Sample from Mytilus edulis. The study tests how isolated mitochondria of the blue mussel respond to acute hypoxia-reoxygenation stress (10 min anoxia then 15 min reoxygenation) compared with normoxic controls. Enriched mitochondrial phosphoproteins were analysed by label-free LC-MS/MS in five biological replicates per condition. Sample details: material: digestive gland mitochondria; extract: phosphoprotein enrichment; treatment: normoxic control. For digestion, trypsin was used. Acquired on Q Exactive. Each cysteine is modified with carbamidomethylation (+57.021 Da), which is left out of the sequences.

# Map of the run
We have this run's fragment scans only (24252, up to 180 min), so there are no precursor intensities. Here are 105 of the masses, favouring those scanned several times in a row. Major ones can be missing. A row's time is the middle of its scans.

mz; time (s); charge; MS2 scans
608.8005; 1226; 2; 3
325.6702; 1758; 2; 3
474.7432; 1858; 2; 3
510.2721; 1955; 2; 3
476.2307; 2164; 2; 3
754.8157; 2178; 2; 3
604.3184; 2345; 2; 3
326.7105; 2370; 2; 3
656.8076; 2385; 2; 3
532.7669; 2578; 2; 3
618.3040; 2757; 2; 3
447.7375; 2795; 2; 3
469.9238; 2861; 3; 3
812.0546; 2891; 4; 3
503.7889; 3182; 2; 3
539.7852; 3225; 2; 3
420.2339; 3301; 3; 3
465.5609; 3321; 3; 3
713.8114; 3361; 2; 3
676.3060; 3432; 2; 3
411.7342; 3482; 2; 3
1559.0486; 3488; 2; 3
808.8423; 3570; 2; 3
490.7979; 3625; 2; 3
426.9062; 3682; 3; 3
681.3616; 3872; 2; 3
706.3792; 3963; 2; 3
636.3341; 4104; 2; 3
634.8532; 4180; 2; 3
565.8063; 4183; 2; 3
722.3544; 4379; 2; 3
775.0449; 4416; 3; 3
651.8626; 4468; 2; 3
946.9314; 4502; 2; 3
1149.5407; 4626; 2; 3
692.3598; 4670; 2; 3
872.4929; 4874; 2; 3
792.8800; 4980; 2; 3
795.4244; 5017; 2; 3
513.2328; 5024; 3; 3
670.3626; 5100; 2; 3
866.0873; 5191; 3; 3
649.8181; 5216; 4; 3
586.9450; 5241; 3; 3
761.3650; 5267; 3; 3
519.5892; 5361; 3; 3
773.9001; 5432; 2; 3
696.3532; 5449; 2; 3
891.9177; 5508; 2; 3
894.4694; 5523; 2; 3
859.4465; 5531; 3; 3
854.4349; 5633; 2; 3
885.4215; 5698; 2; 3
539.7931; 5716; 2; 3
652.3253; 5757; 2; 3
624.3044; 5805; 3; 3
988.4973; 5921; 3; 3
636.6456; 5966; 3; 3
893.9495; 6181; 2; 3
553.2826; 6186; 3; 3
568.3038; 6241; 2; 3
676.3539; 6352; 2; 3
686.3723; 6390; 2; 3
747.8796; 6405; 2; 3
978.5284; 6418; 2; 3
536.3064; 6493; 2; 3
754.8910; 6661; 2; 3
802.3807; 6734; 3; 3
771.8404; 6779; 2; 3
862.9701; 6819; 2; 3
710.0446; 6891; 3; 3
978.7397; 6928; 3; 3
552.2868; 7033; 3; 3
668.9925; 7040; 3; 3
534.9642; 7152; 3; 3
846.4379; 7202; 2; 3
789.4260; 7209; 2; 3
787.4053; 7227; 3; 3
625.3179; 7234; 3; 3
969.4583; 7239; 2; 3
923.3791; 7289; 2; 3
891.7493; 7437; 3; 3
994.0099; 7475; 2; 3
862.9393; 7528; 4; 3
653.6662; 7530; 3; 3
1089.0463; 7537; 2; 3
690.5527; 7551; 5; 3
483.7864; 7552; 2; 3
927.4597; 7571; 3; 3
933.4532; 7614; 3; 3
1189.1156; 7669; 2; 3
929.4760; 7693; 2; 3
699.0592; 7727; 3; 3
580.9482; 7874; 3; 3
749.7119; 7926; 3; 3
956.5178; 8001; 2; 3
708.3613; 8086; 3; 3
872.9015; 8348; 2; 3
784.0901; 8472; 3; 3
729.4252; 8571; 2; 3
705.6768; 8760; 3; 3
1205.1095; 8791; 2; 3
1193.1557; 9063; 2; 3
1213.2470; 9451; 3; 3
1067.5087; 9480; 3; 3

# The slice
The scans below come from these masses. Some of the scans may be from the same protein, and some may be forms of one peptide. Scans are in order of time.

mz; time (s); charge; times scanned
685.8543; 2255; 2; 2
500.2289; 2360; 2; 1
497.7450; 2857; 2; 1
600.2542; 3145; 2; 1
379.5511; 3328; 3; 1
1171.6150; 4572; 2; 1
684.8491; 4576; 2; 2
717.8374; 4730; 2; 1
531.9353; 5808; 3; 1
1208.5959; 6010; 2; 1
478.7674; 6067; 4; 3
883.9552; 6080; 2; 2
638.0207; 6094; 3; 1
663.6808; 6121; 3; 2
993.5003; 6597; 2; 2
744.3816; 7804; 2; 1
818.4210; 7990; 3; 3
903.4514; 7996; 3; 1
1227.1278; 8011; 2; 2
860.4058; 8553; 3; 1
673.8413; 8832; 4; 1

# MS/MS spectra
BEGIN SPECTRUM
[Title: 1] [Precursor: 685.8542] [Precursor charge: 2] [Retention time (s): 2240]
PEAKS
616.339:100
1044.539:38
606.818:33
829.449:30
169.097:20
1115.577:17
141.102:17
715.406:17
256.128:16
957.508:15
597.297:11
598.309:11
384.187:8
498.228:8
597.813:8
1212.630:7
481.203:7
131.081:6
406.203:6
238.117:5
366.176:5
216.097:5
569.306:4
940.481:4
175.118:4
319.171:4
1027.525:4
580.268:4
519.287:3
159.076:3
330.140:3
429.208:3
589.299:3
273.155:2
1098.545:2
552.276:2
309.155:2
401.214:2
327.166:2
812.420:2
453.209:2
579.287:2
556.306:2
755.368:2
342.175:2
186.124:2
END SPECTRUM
Proposed sequence: SAPASQNVPLSGSR 99%
From: Dihydrolipoyllysine-residue succinyltransferase component of 2-oxoglutarate dehydrogenase complex, mitochondrial (MEDL_41700, A0A8S3TBG8)
Explained peaks: 175.118 is y1 +R, 319.171 is y3 +GS, 406.203 is y4 +S, 519.287 is y5 +L, 616.339 is y6 +P, 715.406 is y7 +V, 829.449 is y8 +N, 957.508 is y9 +Q, 1044.539 is y10 +S, 1115.577 is y11 +A, 1212.630 is y12 +P, 606.818 is y12++, 159.076 is b2 +SA, 256.128 is b3 +P, 327.166 is b4 +A, 755.368 is b8, 812.420 is y8-NH3, 940.481 is y9-NH3, 1098.545 is y11-NH3, 597.813 is y12-H2O++, 598.309 is y12-NH3++, 238.117 is b3-H2O, 309.155 is b4-H2O, 131.081 is a2, 141.102 is int. AP-CO, 169.097 is int. AP, 216.097 is int. SQ, 330.140 is int. SQN, 342.175 is int. QNV, 384.187 is int. PASQ, 429.208 is int. SQNV, 498.228 is int. PASQN, 597.297 is int. PASQNV

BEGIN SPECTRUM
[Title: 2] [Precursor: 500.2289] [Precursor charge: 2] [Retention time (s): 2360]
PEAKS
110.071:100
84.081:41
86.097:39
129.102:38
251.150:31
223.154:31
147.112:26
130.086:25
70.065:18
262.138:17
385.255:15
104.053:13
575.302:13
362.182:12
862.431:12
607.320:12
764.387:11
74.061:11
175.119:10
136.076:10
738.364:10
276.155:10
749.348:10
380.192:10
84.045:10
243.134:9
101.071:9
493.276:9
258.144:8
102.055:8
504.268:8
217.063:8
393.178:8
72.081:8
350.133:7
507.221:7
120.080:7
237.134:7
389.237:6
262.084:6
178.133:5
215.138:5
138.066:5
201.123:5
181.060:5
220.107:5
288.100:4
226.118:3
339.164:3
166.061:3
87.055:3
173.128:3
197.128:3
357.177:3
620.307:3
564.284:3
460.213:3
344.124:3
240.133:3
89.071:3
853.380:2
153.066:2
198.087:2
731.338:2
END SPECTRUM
Proposed sequence: M[Oxidation]NYADIEK 90%
From: Dihydrolipoyllysine-residue succinyltransferase component of 2-oxoglutarate dehydrogenase complex, mitochondrial (MEDL_41700, A0A8S3TBG8)
Explained peaks: 147.112 is y1 +K, 276.155 is y2 +E, 389.237 is y3 +I, 504.268 is y4 +D, 575.302 is y5 +A, 738.364 is y6 +Y, 262.084 is b2 +M[Oxidation]N, 129.102 is y1-H2O, 130.086 is y1-NH3, 258.144 is y2-H2O, 198.087 is b2-CH4SO, 350.133 is int. YAD, 84.045 is immonium E-H2O, 84.081 is immonium K-NH3, 86.097 is immonium L/I, 87.055 is immonium N, 102.055 is immonium E, 104.053 is immonium M, 136.076 is immonium Y

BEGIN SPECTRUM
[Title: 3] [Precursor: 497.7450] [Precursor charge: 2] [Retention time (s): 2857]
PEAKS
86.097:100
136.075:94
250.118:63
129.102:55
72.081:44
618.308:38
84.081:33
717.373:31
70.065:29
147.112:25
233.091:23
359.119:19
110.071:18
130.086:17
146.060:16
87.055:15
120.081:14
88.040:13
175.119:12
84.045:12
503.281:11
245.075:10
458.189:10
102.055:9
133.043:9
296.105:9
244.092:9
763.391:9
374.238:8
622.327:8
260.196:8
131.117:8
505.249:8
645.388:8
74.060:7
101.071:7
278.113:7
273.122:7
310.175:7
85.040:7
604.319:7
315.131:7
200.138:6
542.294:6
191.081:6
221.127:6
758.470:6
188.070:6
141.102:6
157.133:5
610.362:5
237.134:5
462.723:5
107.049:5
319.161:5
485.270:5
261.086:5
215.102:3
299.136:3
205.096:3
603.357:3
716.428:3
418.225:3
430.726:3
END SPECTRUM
Proposed sequence: NYVDENIK 99%
From: phosphoenolpyruvate carboxykinase (GTP) (MEDL_62346, A0A8S3VAP4)
Explained peaks: 147.112 is y1 +K, 260.196 is y2 +I, 374.238 is y3 +N, 503.281 is y4 +E, 618.308 is y5 +D, 717.373 is y6 +V, 278.113 is b2 +NY, 129.102 is y1-H2O, 130.086 is y1-NH3, 485.270 is y4-H2O, 261.086 is b2-NH3, 87.055 is a1, 250.118 is a2, 215.102 is int. VD, 244.092 is int. EN, 245.075 is int. DE, 359.119 is int. DEN, 458.189 is int. VDEN, 72.081 is immonium V, 84.045 is immonium E-H2O, 84.081 is immonium K-NH3, 86.097 is immonium L/I, 88.040 is immonium D, 102.055 is immonium E, 136.075 is immonium Y

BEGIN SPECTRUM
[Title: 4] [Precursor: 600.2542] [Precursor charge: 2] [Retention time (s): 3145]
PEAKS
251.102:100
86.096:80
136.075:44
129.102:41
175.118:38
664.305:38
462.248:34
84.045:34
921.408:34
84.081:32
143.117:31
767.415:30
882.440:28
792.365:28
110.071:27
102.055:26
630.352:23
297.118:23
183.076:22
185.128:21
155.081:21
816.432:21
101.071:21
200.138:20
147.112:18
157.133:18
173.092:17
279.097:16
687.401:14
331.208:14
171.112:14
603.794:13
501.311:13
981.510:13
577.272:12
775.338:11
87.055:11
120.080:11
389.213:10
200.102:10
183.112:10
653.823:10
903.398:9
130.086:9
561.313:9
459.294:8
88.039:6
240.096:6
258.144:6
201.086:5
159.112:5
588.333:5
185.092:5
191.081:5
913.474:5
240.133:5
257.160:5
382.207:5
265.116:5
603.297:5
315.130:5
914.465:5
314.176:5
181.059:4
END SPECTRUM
Proposed sequence: DYEQSDMGVR 99%
From: E3.1.3.5 (MEDL_55732, A0A8S3UCL2)
Explained peaks: 175.118 is y1 +R, 331.208 is y3 +GV, 462.248 is y4 +M, 577.272 is y5 +D, 664.305 is y6 +S, 792.365 is y7 +Q, 921.408 is y8 +E, 279.097 is b2 +DY, 257.160 is y2-NH3, 775.338 is y7-NH3, 903.398 is y8-H2O, 88.039 is a1, 251.102 is a2, 84.045 is immonium E-H2O, 101.071 is immonium Q, 102.055 is immonium E, 136.075 is immonium Y

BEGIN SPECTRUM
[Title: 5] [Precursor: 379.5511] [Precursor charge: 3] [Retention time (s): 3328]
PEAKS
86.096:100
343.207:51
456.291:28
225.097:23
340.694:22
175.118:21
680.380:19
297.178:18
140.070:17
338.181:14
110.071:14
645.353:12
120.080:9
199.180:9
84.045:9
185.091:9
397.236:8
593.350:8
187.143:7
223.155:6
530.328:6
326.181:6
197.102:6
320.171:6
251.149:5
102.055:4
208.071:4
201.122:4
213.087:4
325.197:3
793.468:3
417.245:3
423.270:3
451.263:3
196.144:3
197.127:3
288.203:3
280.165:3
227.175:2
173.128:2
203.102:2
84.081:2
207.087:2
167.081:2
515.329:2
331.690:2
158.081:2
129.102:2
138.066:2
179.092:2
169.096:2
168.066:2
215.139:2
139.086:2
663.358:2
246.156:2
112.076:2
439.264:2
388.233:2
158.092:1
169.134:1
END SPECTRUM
Proposed sequence: ETIISHIPAR 99%
From: phosphoenolpyruvate carboxykinase (GTP) (MEDL_62346, A0A8S3VAP4)
Explained peaks: 175.118 is y1 +R, 246.156 is y2 +A, 343.207 is y3 +P, 456.291 is y4 +I, 593.350 is y5 +H, 297.178 is y5++, 680.380 is y6 +S, 340.694 is y6++, 793.468 is y7 +I, 397.236 is y7++, 158.092 is y1-NH3, 325.197 is y3-H2O, 326.181 is y3-NH3, 439.264 is y4-NH3, 331.690 is y6-H2O++, 388.233 is y7-H2O++, 213.087 is b2-H2O, 102.055 is a1, 203.102 is a2, 169.096 is int. PA, 173.128 is int. IS-CO, 187.143 is int. TI-CO, 197.102 is int. SH-CO, 197.127 is int. TI-H2O, 199.180 is int. II-CO, 201.122 is int. IS, 207.087 is int. SH-H2O, 215.139 is int. TI, 223.155 is int. HI-CO, 225.097 is int. SH, 227.175 is int. II, 251.149 is int. HI, 320.171 is int. ISH-H2O, 338.181 is int. ISH, 451.263 is int. IISH, 84.045 is immonium E-H2O, 86.096 is immonium L/I, 110.071 is immonium H

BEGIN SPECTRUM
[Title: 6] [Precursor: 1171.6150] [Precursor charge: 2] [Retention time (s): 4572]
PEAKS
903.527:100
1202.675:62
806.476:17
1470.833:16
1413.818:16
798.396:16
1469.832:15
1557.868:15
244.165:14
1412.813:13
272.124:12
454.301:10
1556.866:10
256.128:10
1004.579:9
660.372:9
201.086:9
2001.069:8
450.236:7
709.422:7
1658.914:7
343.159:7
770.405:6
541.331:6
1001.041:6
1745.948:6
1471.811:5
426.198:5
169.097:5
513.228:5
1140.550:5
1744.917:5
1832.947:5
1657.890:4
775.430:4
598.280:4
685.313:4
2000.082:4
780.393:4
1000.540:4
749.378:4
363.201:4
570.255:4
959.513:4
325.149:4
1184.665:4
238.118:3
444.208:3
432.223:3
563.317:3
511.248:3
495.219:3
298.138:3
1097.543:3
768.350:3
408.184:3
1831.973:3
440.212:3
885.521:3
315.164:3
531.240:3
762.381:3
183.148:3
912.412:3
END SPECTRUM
Proposed sequence: AEAAPASSTSGPIPTTPPPASPLPK 99%
From: Dihydrolipoyllysine-residue succinyltransferase component of 2-oxoglutarate dehydrogenase complex, mitochondrial (MEDL_41700, A0A8S3TBG8)
Explained peaks: 244.165 is y2 +PK, 454.301 is y4 +PL, 541.331 is y5 +S, 709.422 is y7 +PA, 806.476 is y8 +P, 903.527 is y9 +P, 1004.579 is y10 +T, 1202.675 is y12 +PT, 1412.813 is y14 +PI, 1469.832 is y15 +G, 1556.866 is y16 +S, 1831.973 is y19 +SST, 2000.082 is y21 +PA, 1000.540 is y21++, 201.086 is b2 +AE, 272.124 is b3 +A, 343.159 is b4 +A, 440.212 is b5 +P, 511.248 is b6 +A, 598.280 is b7 +S, 685.313 is b8 +S, 1140.550 is b13, 885.521 is y9-H2O, 1184.665 is y12-H2O, 325.149 is b4-H2O, 768.350 is b9-H2O, 912.412 is b11-H2O, 315.164 is a4, 169.097 is int. AP, 238.118 is int. PAS-H2O, 256.128 is int. PAS, 363.201 is int. PPPA, 444.208 is int. PASST, 450.236 is int. PPPAS, 531.240 is int. PASSTS, 563.317 is int. PPASPL, 1001.041 is y21++ M+1, 1413.818 is y14 M+1, 1470.833 is y15 M+1, 1557.868 is y16 M+1, 2001.069 is y21 M+1

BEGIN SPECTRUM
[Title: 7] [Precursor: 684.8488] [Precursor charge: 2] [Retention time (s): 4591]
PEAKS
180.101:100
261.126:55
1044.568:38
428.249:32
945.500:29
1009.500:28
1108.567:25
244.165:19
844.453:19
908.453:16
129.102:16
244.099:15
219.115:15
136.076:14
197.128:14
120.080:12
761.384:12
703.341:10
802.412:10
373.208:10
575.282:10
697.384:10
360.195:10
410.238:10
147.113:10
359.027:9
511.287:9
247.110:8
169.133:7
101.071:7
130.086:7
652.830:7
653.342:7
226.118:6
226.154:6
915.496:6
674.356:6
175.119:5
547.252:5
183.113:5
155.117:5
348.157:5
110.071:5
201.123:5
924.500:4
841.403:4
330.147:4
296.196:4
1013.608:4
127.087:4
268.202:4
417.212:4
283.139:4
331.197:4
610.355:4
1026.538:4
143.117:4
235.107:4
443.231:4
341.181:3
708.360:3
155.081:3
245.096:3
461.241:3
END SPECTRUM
Proposed sequence: IM[Oxidation]VTFSVM[Oxidation]PSPK 99%
From: Tubulin beta chain (MEDL_33611, A0A8S3SIJ5)
Explained peaks: 147.113 is y1 +K, 244.165 is y2 +P, 331.197 is y3 +S, 428.249 is y4 +P, 575.282 is y5 +M[Oxidation], 674.356 is y6 +V, 761.384 is y7 +S, 908.453 is y8 +F, 1009.500 is y9 +T, 1108.567 is y10 +V, 261.126 is b2 +IM[Oxidation], 360.195 is b3 +V, 461.241 is b4 +T, 129.102 is y1-H2O, 130.086 is y1-NH3, 226.154 is y2-H2O, 410.238 is y4-H2O, 511.287 is y5-CH4SO, 610.355 is y6-CH4SO, 697.384 is y7-CH4SO, 844.453 is y8-CH4SO, 945.500 is y9-CH4SO, 1044.568 is y10-CH4SO, 197.128 is b2-CH4SO, 296.196 is b3-CH4SO, 443.231 is b4-H2O, 330.147 is int. M[Oxidation]VT-H2O, 348.157 is int. M[Oxidation]VT, 120.080 is immonium F

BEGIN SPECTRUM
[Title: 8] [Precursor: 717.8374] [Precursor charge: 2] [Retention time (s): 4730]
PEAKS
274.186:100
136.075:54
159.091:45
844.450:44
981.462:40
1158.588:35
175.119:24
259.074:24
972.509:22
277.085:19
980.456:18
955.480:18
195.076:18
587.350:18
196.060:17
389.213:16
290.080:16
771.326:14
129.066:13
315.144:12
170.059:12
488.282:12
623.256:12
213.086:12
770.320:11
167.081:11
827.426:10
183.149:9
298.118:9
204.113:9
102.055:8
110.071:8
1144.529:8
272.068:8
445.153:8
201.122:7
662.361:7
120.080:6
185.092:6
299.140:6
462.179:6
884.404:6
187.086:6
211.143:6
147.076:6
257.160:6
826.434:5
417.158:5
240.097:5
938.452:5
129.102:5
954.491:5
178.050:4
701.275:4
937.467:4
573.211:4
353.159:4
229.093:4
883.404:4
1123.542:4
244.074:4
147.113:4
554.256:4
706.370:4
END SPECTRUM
Proposed sequence: EM[Oxidation]WQQEVVDVR 99%
From: phosphoenolpyruvate carboxykinase (GTP) (MEDL_62346, A0A8S3VAP4)
Explained peaks: 175.119 is y1 +R, 274.186 is y2 +V, 389.213 is y3 +D, 488.282 is y4 +V, 587.350 is y5 +V, 844.450 is y7 +QE, 972.509 is y8 +Q, 1158.588 is y9 +W, 277.085 is b2 +EM[Oxidation], 257.160 is y2-NH3, 826.434 is y7-H2O, 827.426 is y7-NH3, 954.491 is y8-H2O, 955.480 is y8-NH3, 213.086 is b2-CH4SO, 259.074 is b2-H2O, 445.153 is b3-H2O, 573.211 is b4-H2O, 701.275 is b5-H2O, 102.055 is a1, 315.144 is int. WQ, 462.179 is int. M[Oxidation]WQ, 159.091 is immonium W

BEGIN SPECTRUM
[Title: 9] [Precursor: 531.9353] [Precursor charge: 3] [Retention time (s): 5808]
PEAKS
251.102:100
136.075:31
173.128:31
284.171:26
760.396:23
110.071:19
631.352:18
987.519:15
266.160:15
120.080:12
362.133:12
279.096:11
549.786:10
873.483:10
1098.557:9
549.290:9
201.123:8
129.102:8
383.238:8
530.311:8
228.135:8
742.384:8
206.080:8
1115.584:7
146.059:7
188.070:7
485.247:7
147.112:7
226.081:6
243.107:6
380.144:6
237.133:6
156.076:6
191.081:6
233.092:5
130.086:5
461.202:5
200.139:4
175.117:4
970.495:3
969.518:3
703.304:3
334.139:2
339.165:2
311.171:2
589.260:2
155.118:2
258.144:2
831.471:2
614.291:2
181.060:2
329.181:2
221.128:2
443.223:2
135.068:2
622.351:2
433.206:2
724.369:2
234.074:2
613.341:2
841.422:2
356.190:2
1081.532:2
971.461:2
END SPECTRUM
Proposed sequence: DYTVQNLETFVHK 99%
From: E3.1.3.5 (MEDL_55732, A0A8S3UCL2)
Explained peaks: 147.112 is y1 +K, 284.171 is y2 +H, 383.238 is y3 +V, 530.311 is y4 +F, 631.352 is y5 +T, 760.396 is y6 +E, 873.483 is y7 +L, 987.519 is y8 +N, 1115.584 is y9 +Q, 279.096 is b2 +DY, 380.144 is b3 +T, 129.102 is y1-H2O, 130.086 is y1-NH3, 266.160 is y2-H2O, 613.341 is y5-H2O, 742.384 is y6-H2O, 969.518 is y8-H2O, 970.495 is y8-NH3, 1098.557 is y9-NH3, 549.290 is y9-H2O++, 549.786 is y9-NH3++, 362.133 is b3-H2O, 461.202 is b4-H2O, 589.260 is b5-H2O, 703.304 is b6-H2O, 251.102 is a2, 173.128 is int. TV-CO, 200.139 is int. VQ-CO, 201.123 is int. TV, 228.135 is int. VQ, 237.133 is int. VH, 243.107 is int. QN, 311.171 is int. TVQ-H2O, 329.181 is int. TVQ, 356.190 is int. QNL, 443.223 is int. TVQN, 485.247 is int. TFVH, 110.071 is immonium H, 120.080 is immonium F, 136.075 is immonium Y

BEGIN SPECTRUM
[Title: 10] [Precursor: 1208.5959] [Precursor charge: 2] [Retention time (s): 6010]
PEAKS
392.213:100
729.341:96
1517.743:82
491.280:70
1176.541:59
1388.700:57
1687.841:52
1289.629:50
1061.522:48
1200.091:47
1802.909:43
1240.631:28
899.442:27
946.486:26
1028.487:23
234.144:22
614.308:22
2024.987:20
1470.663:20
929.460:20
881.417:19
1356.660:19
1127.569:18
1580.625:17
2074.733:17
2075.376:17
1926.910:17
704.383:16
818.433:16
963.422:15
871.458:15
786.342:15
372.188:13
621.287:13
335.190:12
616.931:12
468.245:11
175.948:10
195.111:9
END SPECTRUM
Proposed sequence: KNELEDGIEVLDDQNNVVGTSK 99%
From: SFXN5 (MEDL_6910, A0A8S3Q6Y0)
Explained peaks: 234.144 is y2 +SK, 335.190 is y3 +T, 392.213 is y4 +G, 491.280 is y5 +V, 704.383 is y7 +NV, 818.433 is y8 +N, 946.486 is y9 +Q, 1061.522 is y10 +D, 1176.541 is y11 +D, 1289.629 is y12 +L, 1388.700 is y13 +V, 1517.743 is y14 +E, 1687.841 is y16 +GI, 372.188 is b3 +KNE, 614.308 is b5 +LE, 729.341 is b6 +D, 899.442 is b8 +GI, 1028.487 is b9 +E, 1127.569 is b10 +V, 1240.631 is b11 +L, 2024.987 is b18, 929.460 is y9-NH3, 468.245 is b4-NH3, 1200.091 is precursor-NH3++

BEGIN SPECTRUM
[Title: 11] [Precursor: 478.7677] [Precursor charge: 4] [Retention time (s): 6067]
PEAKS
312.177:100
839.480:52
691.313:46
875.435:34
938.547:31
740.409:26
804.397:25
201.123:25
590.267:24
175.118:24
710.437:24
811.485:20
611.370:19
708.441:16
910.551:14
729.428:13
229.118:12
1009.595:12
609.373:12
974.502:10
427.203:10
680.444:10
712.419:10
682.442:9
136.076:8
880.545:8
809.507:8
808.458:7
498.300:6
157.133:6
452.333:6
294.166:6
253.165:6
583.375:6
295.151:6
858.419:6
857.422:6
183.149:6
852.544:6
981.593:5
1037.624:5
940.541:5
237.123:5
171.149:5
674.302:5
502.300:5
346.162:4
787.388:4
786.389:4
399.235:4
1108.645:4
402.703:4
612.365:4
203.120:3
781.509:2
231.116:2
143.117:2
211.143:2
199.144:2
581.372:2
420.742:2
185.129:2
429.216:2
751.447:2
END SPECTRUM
Proposed sequence: VEIRPIMVVALTYDHR 99%
From: Dihydrolipoyllysine-residue succinyltransferase component of 2-oxoglutarate dehydrogenase complex, mitochondrial (MEDL_41700, A0A8S3TBG8)
Explained peaks: 175.118 is y1 +R, 312.177 is y2 +H, 427.203 is y3 +D, 590.267 is y4 +Y, 691.313 is y5 +T, 346.162 is y5++, 804.397 is y6 +L, 402.703 is y6++, 875.435 is y7 +A, 974.502 is y8 +V, 229.118 is b2 +VE, 498.300 is b4 +IR, 708.441 is b6 +PI, 839.480 is b7 +M, 938.547 is b8 +V, 1037.624 is b9 +V, 1108.645 is b10 +A, 611.370 is b11++ +L, 294.166 is y2-H2O, 295.151 is y2-NH3, 786.389 is y6-H2O, 857.422 is y7-H2O, 429.216 is y7-H2O++, 201.123 is a2, 680.444 is a6, 811.485 is a7, 910.551 is a8, 157.133 is int. AL-CO, 171.149 is int. VV-CO, 183.149 is int. PI-CO, 185.129 is int. AL, 199.144 is int. VV, 203.120 is int. MV-CO, 211.143 is int. PI, 231.116 is int. MV, 399.235 is int. EIR, 136.076 is immonium Y, 787.388 is y6-H2O M+1, 858.419 is y7-H2O M+1

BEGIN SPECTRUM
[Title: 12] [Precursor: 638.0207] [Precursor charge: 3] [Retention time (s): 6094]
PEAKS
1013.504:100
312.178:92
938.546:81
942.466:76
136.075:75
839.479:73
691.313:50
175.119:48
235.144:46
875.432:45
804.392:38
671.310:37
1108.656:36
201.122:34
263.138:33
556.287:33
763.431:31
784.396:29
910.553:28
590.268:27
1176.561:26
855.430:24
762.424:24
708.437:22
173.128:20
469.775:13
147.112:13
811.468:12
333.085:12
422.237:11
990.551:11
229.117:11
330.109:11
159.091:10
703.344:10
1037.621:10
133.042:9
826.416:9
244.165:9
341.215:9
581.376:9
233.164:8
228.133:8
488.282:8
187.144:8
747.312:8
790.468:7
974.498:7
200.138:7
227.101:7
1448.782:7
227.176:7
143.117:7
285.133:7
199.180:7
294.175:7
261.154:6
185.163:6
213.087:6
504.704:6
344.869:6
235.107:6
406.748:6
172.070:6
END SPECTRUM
The same neutral mass as scan 11, in a different charge state and at about the same time. Shared peaks include scan 11's b10, y1, y2, y4, y5, y6, y7 and y8.
Proposed sequence: VEIRPIMVVALTYDHR 99%
From: Dihydrolipoyllysine-residue succinyltransferase component of 2-oxoglutarate dehydrogenase complex, mitochondrial (MEDL_41700, A0A8S3TBG8)
Explained peaks: 175.119 is y1 +R, 312.178 is y2 +H, 590.268 is y4 +YD, 691.313 is y5 +T, 804.392 is y6 +L, 875.432 is y7 +A, 974.498 is y8 +V, 229.117 is b2 +VE, 708.437 is b6, 839.479 is b7 +M, 938.546 is b8 +V, 469.775 is b8++, 1037.621 is b9 +V, 1108.656 is b10 +A, 201.122 is a2, 910.553 is a8, 136.075 is immonium Y

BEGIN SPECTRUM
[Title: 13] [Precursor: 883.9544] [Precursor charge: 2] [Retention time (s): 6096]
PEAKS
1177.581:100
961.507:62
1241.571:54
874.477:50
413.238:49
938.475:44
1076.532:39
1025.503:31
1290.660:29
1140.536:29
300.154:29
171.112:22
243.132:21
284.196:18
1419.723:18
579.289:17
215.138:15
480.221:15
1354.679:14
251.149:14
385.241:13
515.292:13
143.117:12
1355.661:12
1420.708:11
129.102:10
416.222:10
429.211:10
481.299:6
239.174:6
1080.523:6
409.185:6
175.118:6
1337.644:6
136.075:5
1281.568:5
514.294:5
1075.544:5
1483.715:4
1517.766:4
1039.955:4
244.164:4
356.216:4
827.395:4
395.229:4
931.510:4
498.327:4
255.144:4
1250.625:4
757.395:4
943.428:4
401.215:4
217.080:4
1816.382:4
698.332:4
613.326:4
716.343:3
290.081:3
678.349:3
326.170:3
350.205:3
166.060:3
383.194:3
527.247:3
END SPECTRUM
Proposed sequence: IGIEITDSPYVVASM[Oxidation]R 99%
From: phosphoenolpyruvate carboxykinase (GTP) (MEDL_62346, A0A8S3VAP4)
Explained peaks: 175.118 is y1 +R, 409.185 is y3 +SM[Oxidation], 480.221 is y4 +A, 579.289 is y5 +V, 678.349 is y6 +V, 938.475 is y8 +PY, 1025.503 is y9 +S, 1140.536 is y10 +D, 1241.571 is y11 +T, 1354.679 is y12 +I, 1483.715 is y13 +E, 827.395 is y15++ +GI, 171.112 is b2 +IG, 284.196 is b3 +I, 413.238 is b4 +E, 416.222 is y4-CH4SO, 515.292 is y5-CH4SO, 874.477 is y8-CH4SO, 961.507 is y9-CH4SO, 1076.532 is y10-CH4SO, 1177.581 is y11-CH4SO, 1290.660 is y12-CH4SO, 1337.644 is y12-NH3, 395.229 is b4-H2O, 143.117 is a2, 385.241 is a4, 300.154 is int. GIE, 356.216 is int. IEI, 136.075 is immonium Y

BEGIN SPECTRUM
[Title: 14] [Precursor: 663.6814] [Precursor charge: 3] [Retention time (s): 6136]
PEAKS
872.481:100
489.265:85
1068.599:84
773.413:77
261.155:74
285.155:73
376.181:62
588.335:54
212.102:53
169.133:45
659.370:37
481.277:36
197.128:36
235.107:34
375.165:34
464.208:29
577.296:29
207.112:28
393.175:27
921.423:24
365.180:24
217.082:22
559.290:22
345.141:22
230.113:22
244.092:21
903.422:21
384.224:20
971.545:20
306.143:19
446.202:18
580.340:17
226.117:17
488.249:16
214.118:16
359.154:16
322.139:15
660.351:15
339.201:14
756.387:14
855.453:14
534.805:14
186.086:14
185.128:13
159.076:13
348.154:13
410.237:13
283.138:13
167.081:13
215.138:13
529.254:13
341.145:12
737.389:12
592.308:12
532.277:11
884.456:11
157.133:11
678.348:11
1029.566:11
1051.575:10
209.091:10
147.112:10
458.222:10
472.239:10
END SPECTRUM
Proposed sequence: ASAYALTDQPVVNAVIDNK 99%
From: Dihydrolipoyllysine-residue succinyltransferase component of 2-oxoglutarate dehydrogenase complex, mitochondrial (MEDL_41700, A0A8S3TBG8)
Explained peaks: 147.112 is y1 +K, 261.155 is y2 +N, 376.181 is y3 +D, 489.265 is y4 +I, 588.335 is y5 +V, 659.370 is y6 +A, 773.413 is y7 +N, 872.481 is y8 +V, 971.545 is y9 +V, 1068.599 is y10 +P, 534.805 is y10++, 159.076 is b2 +AS, 230.113 is b3 +A, 393.175 is b4 +Y, 464.208 is b5 +A, 577.296 is b6 +L, 678.348 is b7 +T, 921.423 is b9 +DQ, 359.154 is y3-NH3, 472.239 is y4-NH3, 756.387 is y7-NH3, 855.453 is y8-NH3, 1051.575 is y10-NH3, 212.102 is b3-H2O, 375.165 is b4-H2O, 446.202 is b5-H2O, 559.290 is b6-H2O, 903.422 is b9-H2O, 365.180 is a4, 157.133 is int. AL-CO, 169.133 is int. PV-CO, 185.128 is int. AL, 186.086 is int. NA, 197.128 is int. PV, 207.112 is int. AY-CO, 214.118 is int. VN, 215.138 is int. LT, 217.082 is int. TD, 226.117 is int. QP, 235.107 is int. AY, 244.092 is int. DQ, 285.155 is int. VNA, 306.143 is int. AYA, 322.139 is int. SAY, 341.145 is int. DQP, 345.141 is int. TDQ, 384.224 is int. VVNA, 410.237 is int. PVVN, 458.222 is int. LTDQ, 481.277 is int. PVVNA, 580.340 is int. PVVNAV

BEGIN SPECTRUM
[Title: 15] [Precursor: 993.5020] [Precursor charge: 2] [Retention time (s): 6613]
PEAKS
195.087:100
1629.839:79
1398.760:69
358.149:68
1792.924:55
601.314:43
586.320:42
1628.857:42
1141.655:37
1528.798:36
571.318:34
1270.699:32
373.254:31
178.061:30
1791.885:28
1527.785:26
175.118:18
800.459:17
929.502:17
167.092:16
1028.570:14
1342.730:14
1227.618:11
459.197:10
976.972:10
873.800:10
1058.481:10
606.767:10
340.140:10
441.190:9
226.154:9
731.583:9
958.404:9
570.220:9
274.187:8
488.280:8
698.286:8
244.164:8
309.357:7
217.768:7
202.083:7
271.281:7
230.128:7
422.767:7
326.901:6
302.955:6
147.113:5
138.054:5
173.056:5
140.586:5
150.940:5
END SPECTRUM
Proposed sequence: GHYTEGAELVENVVDVVR 99%
From: Tubulin beta chain (MEDL_33611, A0A8S3SIJ5)
Explained peaks: 175.118 is y1 +R, 274.187 is y2 +V, 373.254 is y3 +V, 488.280 is y4 +D, 800.459 is y7 +NVV, 929.502 is y8 +E, 1028.570 is y9 +V, 1141.655 is y10 +L, 1270.699 is y11 +E, 1398.760 is y13 +GA, 1527.785 is y14 +E, 1628.857 is y15 +T, 195.087 is b2 +GH, 358.149 is b3 +Y, 459.197 is b4 +T, 340.140 is b3-H2O, 441.190 is b4-H2O, 698.286 is b7-H2O, 167.092 is a2, 1528.798 is y14 M+1

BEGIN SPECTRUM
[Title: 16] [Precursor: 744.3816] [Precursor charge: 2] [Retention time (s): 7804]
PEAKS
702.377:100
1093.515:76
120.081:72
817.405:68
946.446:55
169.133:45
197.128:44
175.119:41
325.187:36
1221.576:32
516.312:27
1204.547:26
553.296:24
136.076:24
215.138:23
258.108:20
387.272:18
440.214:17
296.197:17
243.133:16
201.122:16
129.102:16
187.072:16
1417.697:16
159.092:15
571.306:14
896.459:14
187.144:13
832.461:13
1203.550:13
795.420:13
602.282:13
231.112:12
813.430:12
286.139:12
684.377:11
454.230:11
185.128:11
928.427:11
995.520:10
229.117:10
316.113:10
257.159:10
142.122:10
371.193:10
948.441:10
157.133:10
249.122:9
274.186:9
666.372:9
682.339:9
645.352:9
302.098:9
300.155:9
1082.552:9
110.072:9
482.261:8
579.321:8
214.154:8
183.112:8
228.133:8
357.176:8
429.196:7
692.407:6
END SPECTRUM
Proposed sequence: LDLSYGM[Oxidation]LGSIFR 90%
From: E3.1.3.5 (MEDL_55732, A0A8S3UCL2)
Explained peaks: 175.119 is y1 +R, 579.321 is y5, 692.407 is y6 +L, 896.459 is y8 +GM[Oxidation], 229.117 is b2 +LD, 832.461 is y8-CH4SO, 948.441 is b9-H2O, 201.122 is a2, 120.081 is immonium F, 136.076 is immonium Y

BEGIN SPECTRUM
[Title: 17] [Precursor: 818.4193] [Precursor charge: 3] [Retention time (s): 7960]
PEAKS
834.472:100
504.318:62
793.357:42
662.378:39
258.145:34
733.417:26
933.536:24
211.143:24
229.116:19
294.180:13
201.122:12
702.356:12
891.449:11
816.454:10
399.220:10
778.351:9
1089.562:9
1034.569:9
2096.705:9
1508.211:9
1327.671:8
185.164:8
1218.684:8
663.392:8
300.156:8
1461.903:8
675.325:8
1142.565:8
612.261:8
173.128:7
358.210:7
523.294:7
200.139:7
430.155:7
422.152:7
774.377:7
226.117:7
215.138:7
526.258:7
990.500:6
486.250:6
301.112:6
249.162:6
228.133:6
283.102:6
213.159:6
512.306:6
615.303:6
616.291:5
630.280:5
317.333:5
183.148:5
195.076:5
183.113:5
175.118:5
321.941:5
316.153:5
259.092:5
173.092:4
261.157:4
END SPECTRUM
Proposed sequence: SGIVEEYLVEDGQTVTAGTPLFK 98%
From: Dihydrolipoyllysine-residue succinyltransferase component of 2-oxoglutarate dehydrogenase complex, mitochondrial (MEDL_41700, A0A8S3TBG8)
Explained peaks: 294.180 is y2 +FK, 504.318 is y4 +PL, 662.378 is y6 +GT, 733.417 is y7 +A, 834.472 is y8 +T, 933.536 is y9 +V, 1034.569 is y10 +T, 258.145 is b3 +SGI, 486.250 is b5 +VE, 615.303 is b6 +E, 778.351 is b7 +Y, 891.449 is b8 +L, 990.500 is b9 +V, 358.210 is y7-H2O++, 816.454 is y8-H2O, 1089.562 is y20-H2O++, 173.092 is int. TA, 173.128 is int. TV-CO, 183.113 is int. TV-H2O, 183.148 is int. PL-CO, 185.164 is int. IV-CO, 201.122 is int. TV, 211.143 is int. PL, 213.159 is int. IV, 229.116 is int. VE, 259.092 is int. EE, 261.157 is int. LF, 301.112 is int. DGQ, 399.220 is int. GIVE, 422.152 is int. EEY, 430.155 is int. EDGQ

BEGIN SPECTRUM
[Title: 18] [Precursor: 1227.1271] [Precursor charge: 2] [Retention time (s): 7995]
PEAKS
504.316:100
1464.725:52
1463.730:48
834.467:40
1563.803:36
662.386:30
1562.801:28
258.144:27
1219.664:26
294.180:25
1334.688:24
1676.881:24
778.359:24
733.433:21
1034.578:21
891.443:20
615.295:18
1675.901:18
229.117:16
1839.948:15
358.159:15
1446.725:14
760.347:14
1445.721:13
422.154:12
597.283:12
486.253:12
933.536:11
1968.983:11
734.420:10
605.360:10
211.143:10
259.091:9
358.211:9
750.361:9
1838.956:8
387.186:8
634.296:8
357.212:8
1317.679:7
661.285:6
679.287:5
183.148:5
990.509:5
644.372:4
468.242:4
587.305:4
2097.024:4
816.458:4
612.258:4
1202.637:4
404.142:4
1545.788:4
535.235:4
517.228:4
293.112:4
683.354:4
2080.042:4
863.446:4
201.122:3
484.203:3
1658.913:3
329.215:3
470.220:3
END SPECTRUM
The same neutral mass as scan 17, in a different charge state. The peaks in common include that scan's b8, b9, y2, y4, y6, y8, y9 and y10.
Proposed sequence: SGIVEEYLVEDGQTVTAGTPLFK 99%
From: Dihydrolipoyllysine-residue succinyltransferase component of 2-oxoglutarate dehydrogenase complex, mitochondrial (MEDL_41700, A0A8S3TBG8)
Explained peaks: 294.180 is y2 +FK, 504.316 is y4 +PL, 605.360 is y5 +T, 662.386 is y6 +G, 834.467 is y8 +TA, 933.536 is y9 +V, 1034.578 is y10 +T, 1219.664 is y12 +GQ, 1334.688 is y13 +D, 1463.730 is y14 +E, 1562.801 is y15 +V, 1838.956 is y17 +YL, 2097.024 is y19 +EE, 258.144 is b3 +SGI, 357.212 is b4 +V, 486.253 is b5 +E, 615.295 is b6 +E, 778.359 is b7 +Y, 891.443 is b8 +L, 990.509 is b9 +V, 644.372 is y6-H2O, 816.458 is y8-H2O, 1202.637 is y12-NH3, 1445.721 is y14-H2O, 468.242 is b5-H2O, 597.283 is b6-H2O, 760.347 is b7-H2O, 329.215 is a4, 587.305 is a6, 750.361 is a7, 863.446 is a8, 183.148 is int. PL-CO, 201.122 is int. TV, 211.143 is int. PL, 229.117 is int. VE, 259.091 is int. EE, 293.112 is int. EY, 358.159 is int. VEE, 358.211 is int. PLF, 404.142 is int. EEY-H2O, 422.154 is int. EEY, 535.235 is int. EEYL, 1446.725 is y14-H2O M+1, 1464.725 is y14 M+1, 1563.803 is y15 M+1, 1839.948 is y17 M+1

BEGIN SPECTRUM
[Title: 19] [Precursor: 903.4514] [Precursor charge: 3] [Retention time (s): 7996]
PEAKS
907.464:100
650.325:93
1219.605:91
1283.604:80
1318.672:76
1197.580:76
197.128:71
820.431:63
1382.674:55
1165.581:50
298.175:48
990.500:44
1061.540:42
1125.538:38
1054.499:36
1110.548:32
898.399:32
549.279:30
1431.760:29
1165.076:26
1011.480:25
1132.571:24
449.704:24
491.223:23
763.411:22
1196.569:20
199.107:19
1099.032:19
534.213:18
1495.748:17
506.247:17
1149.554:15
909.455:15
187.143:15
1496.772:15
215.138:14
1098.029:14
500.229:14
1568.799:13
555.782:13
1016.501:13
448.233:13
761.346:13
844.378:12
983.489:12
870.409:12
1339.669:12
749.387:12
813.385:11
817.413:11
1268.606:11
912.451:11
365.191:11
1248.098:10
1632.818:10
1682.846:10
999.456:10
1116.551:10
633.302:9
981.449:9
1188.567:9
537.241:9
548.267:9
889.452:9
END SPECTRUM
Proposed sequence: LTTPTYGDLNHIVSAAM[Oxidation]SGITTCLR 50%; else LTTPTYGDLNHLVSAAM[Oxidation]SGITTCLR 50%
From: Tubulin beta chain (MEDL_33611, A0A8S3SIJ5)
Explained peaks for the leading candidate: 448.233 is y3 +CLR, 549.279 is y4 +T, 650.325 is y5 +T, 763.411 is y6 +I, 820.431 is y7 +G, 907.464 is y8 +S, 1054.499 is y9 +M[Oxidation], 1125.538 is y10 +A, 1196.569 is y11 +A, 1283.604 is y12 +S, 1382.674 is y13 +V, 1495.748 is y14 +I, 1632.818 is y15 +H, 1016.501 is y19++, 1098.029 is y20++ +Y, 215.138 is b2 +LT, 633.302 is y5-NH3, 889.452 is y8-H2O, 990.500 is y9-CH4SO, 1061.540 is y10-CH4SO, 1132.571 is y11-CH4SO, 1219.605 is y12-CH4SO, 1318.672 is y13-CH4SO, 1431.760 is y14-CH4SO, 1188.567 is y22-NH3++, 197.128 is b2-H2O, 298.175 is b3-H2O, 187.143 is a2, 199.107 is int. TP, 365.191 is int. LNH

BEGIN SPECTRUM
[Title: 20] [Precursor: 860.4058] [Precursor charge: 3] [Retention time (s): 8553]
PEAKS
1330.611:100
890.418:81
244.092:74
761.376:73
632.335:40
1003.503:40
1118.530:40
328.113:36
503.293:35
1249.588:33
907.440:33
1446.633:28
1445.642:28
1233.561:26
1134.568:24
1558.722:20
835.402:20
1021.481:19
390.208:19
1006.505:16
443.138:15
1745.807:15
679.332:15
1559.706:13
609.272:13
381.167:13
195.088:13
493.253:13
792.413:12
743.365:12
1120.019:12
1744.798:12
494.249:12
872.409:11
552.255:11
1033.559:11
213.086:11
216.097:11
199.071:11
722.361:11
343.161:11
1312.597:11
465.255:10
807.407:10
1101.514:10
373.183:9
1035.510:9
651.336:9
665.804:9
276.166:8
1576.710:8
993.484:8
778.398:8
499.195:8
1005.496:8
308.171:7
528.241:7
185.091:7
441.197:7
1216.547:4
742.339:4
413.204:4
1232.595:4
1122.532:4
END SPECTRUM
Proposed sequence: N[Deamidated]GAVGQLGHWIDPDDLEEELNTR 95%
From: phosphoenolpyruvate carboxykinase (GTP) (MEDL_62346, A0A8S3VAP4)
Explained peaks: 276.166 is y2 +TR, 390.208 is y3 +N, 503.293 is y4 +L, 632.335 is y5 +E, 761.376 is y6 +E, 890.418 is y7 +E, 1003.503 is y8 +L, 1118.530 is y9 +D, 1233.561 is y10 +D, 1330.611 is y11 +P, 665.804 is y11++, 1445.642 is y12 +D, 1558.722 is y13 +I, 1744.798 is y14 +W, 1232.595 is y22++, 244.092 is b3 +N[Deamidated]GA, 343.161 is b4 +V, 528.241 is b6 +GQ, 835.402 is b9 +LGH, 1021.481 is b10 +W, 1134.568 is b11 +I, 1249.588 is b12 +D, 1576.710 is b15 +PDD, 373.183 is y3-NH3, 743.365 is y6-H2O, 872.409 is y7-H2O, 493.253 is y8-H2O++, 1312.597 is y11-H2O, 216.097 is a3, 807.407 is a9, 993.484 is a10, 185.091 is int. DP-CO, 195.088 is int. GH, 213.086 is int. DP, 308.171 is int. LGH, 328.113 is int. DPD, 381.167 is int. GHW, 441.197 is int. IDPD, 443.138 is int. DPDD, 494.249 is int. LGHW, 552.255 is int. HWID, 1446.633 is y12 M+1, 1745.807 is y14 M+1

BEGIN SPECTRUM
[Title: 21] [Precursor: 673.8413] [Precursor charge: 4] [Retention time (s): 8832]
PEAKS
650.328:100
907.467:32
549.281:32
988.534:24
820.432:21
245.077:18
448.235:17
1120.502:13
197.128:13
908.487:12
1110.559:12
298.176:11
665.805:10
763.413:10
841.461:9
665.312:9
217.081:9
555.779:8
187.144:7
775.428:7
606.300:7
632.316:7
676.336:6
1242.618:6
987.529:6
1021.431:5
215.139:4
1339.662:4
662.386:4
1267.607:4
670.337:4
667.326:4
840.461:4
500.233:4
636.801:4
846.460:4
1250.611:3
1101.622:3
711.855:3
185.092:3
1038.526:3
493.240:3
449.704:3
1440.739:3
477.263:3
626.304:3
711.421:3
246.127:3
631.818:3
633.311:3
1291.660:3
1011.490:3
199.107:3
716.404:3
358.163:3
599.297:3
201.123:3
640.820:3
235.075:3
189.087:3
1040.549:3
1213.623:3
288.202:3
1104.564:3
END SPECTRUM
Proposed sequence: LTTPTYGDLNHIVSAAMSGITTCLR 45%; else LTTPTYGDLNHLVSAAMSGITTCLR 45%
From: Tubulin beta chain (MEDL_33611, A0A8S3SIJ5)
Explained peaks for the leading candidate: 288.202 is y2 +LR, 448.235 is y3 +C, 549.281 is y4 +T, 650.328 is y5 +T, 763.413 is y6 +I, 820.432 is y7 +G, 907.467 is y8 +S, 1267.607 is y12, 215.139 is b2 +LT, 632.316 is y5-H2O, 197.128 is b2-H2O, 298.176 is b3-H2O, 187.144 is a2, 199.107 is int. TP

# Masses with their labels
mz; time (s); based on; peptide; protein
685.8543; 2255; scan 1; SAPASQNVPLSGSR; Dihydrolipoyllysine-residue succinyltransferase component of 2-oxoglutarate dehydrogenase complex, mitochondrial (A0A8S3TBG8)
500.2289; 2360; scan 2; M[Oxidation]NYADIEK; Dihydrolipoyllysine-residue succinyltransferase component of 2-oxoglutarate dehydrogenase complex, mitochondrial (A0A8S3TBG8)
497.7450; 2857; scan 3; NYVDENIK; phosphoenolpyruvate carboxykinase (GTP) (A0A8S3VAP4)
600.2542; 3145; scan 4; DYEQSDMGVR; E3.1.3.5 (A0A8S3UCL2)
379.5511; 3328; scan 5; ETIISHIPAR; phosphoenolpyruvate carboxykinase (GTP) (A0A8S3VAP4)
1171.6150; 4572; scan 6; AEAAPASSTSGPIPTTPPPASPLPK; Dihydrolipoyllysine-residue succinyltransferase component of 2-oxoglutarate dehydrogenase complex, mitochondrial (A0A8S3TBG8)
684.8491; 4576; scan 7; IM[Oxidation]VTFSVM[Oxidation]PSPK; Tubulin beta chain (A0A8S3SIJ5)
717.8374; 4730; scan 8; EM[Oxidation]WQQEVVDVR; phosphoenolpyruvate carboxykinase (GTP) (A0A8S3VAP4)
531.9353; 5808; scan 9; DYTVQNLETFVHK; E3.1.3.5 (A0A8S3UCL2)
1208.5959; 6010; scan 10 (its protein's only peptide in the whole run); KNELEDGIEVLDDQNNVVGTSK; SFXN5 (A0A8S3Q6Y0) (rests on one peptide)
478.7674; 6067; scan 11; VEIRPIMVVALTYDHR; Dihydrolipoyllysine-residue succinyltransferase component of 2-oxoglutarate dehydrogenase complex, mitochondrial (A0A8S3TBG8)
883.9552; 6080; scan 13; IGIEITDSPYVVASM[Oxidation]R; phosphoenolpyruvate carboxykinase (GTP) (A0A8S3VAP4)
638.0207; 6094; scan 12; VEIRPIMVVALTYDHR; Dihydrolipoyllysine-residue succinyltransferase component of 2-oxoglutarate dehydrogenase complex, mitochondrial (A0A8S3TBG8)
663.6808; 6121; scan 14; ASAYALTDQPVVNAVIDNK; Dihydrolipoyllysine-residue succinyltransferase component of 2-oxoglutarate dehydrogenase complex, mitochondrial (A0A8S3TBG8)
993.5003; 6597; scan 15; GHYTEGAELVENVVDVVR; Tubulin beta chain (A0A8S3SIJ5)
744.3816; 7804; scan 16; LDLSYGM[Oxidation]LGSIFR; E3.1.3.5 (A0A8S3UCL2)
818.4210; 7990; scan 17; SGIVEEYLVEDGQTVTAGTPLFK; Dihydrolipoyllysine-residue succinyltransferase component of 2-oxoglutarate dehydrogenase complex, mitochondrial (A0A8S3TBG8)
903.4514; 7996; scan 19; LTTPTYGDLNHIVSAAM[Oxidation]SGITTCLR (I or L uncertain); Tubulin beta chain (A0A8S3SIJ5)
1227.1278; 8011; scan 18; SGIVEEYLVEDGQTVTAGTPLFK; Dihydrolipoyllysine-residue succinyltransferase component of 2-oxoglutarate dehydrogenase complex, mitochondrial (A0A8S3TBG8)
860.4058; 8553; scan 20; N[Deamidated]GAVGQLGHWIDPDDLEEELNTR; phosphoenolpyruvate carboxykinase (GTP) (A0A8S3VAP4)
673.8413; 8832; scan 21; LTTPTYGDLNHIVSAAMSGITTCLR (I or L uncertain); Tubulin beta chain (A0A8S3SIJ5)

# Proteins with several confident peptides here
- Scans 1, 2, 6, 11, 12, 14, 17 and 18: 6 peptides of Dihydrolipoyllysine-residue succinyltransferase component of 2-oxoglutarate dehydrogenase complex, mitochondrial (MEDL_41700, A0A8S3TBG8). These scans cover residues 133-155, 185-209, 224-237, 304-322, 353-360 and 425-440 of its 468 residues.
- Scans 3, 5, 8, 13 and 20: 5 peptides of phosphoenolpyruvate carboxykinase (GTP) (MEDL_62346, A0A8S3VAP4). These scans cover residues 62-69, 141-163, 190-205, 250-259 and 619-629 of its 659 residues.
- Scans 4, 9 and 16: 3 peptides of E3.1.3.5 (MEDL_55732, A0A8S3UCL2). These scans cover residues 183-192, 222-234 and 429-441 of its 561 residues.
- Scans 7, 15, 19 and 21: 3 peptides of Tubulin beta chain (MEDL_33611, A0A8S3SIJ5). These scans cover residues 104-121, 163-174 and 217-241 of its 446 residues.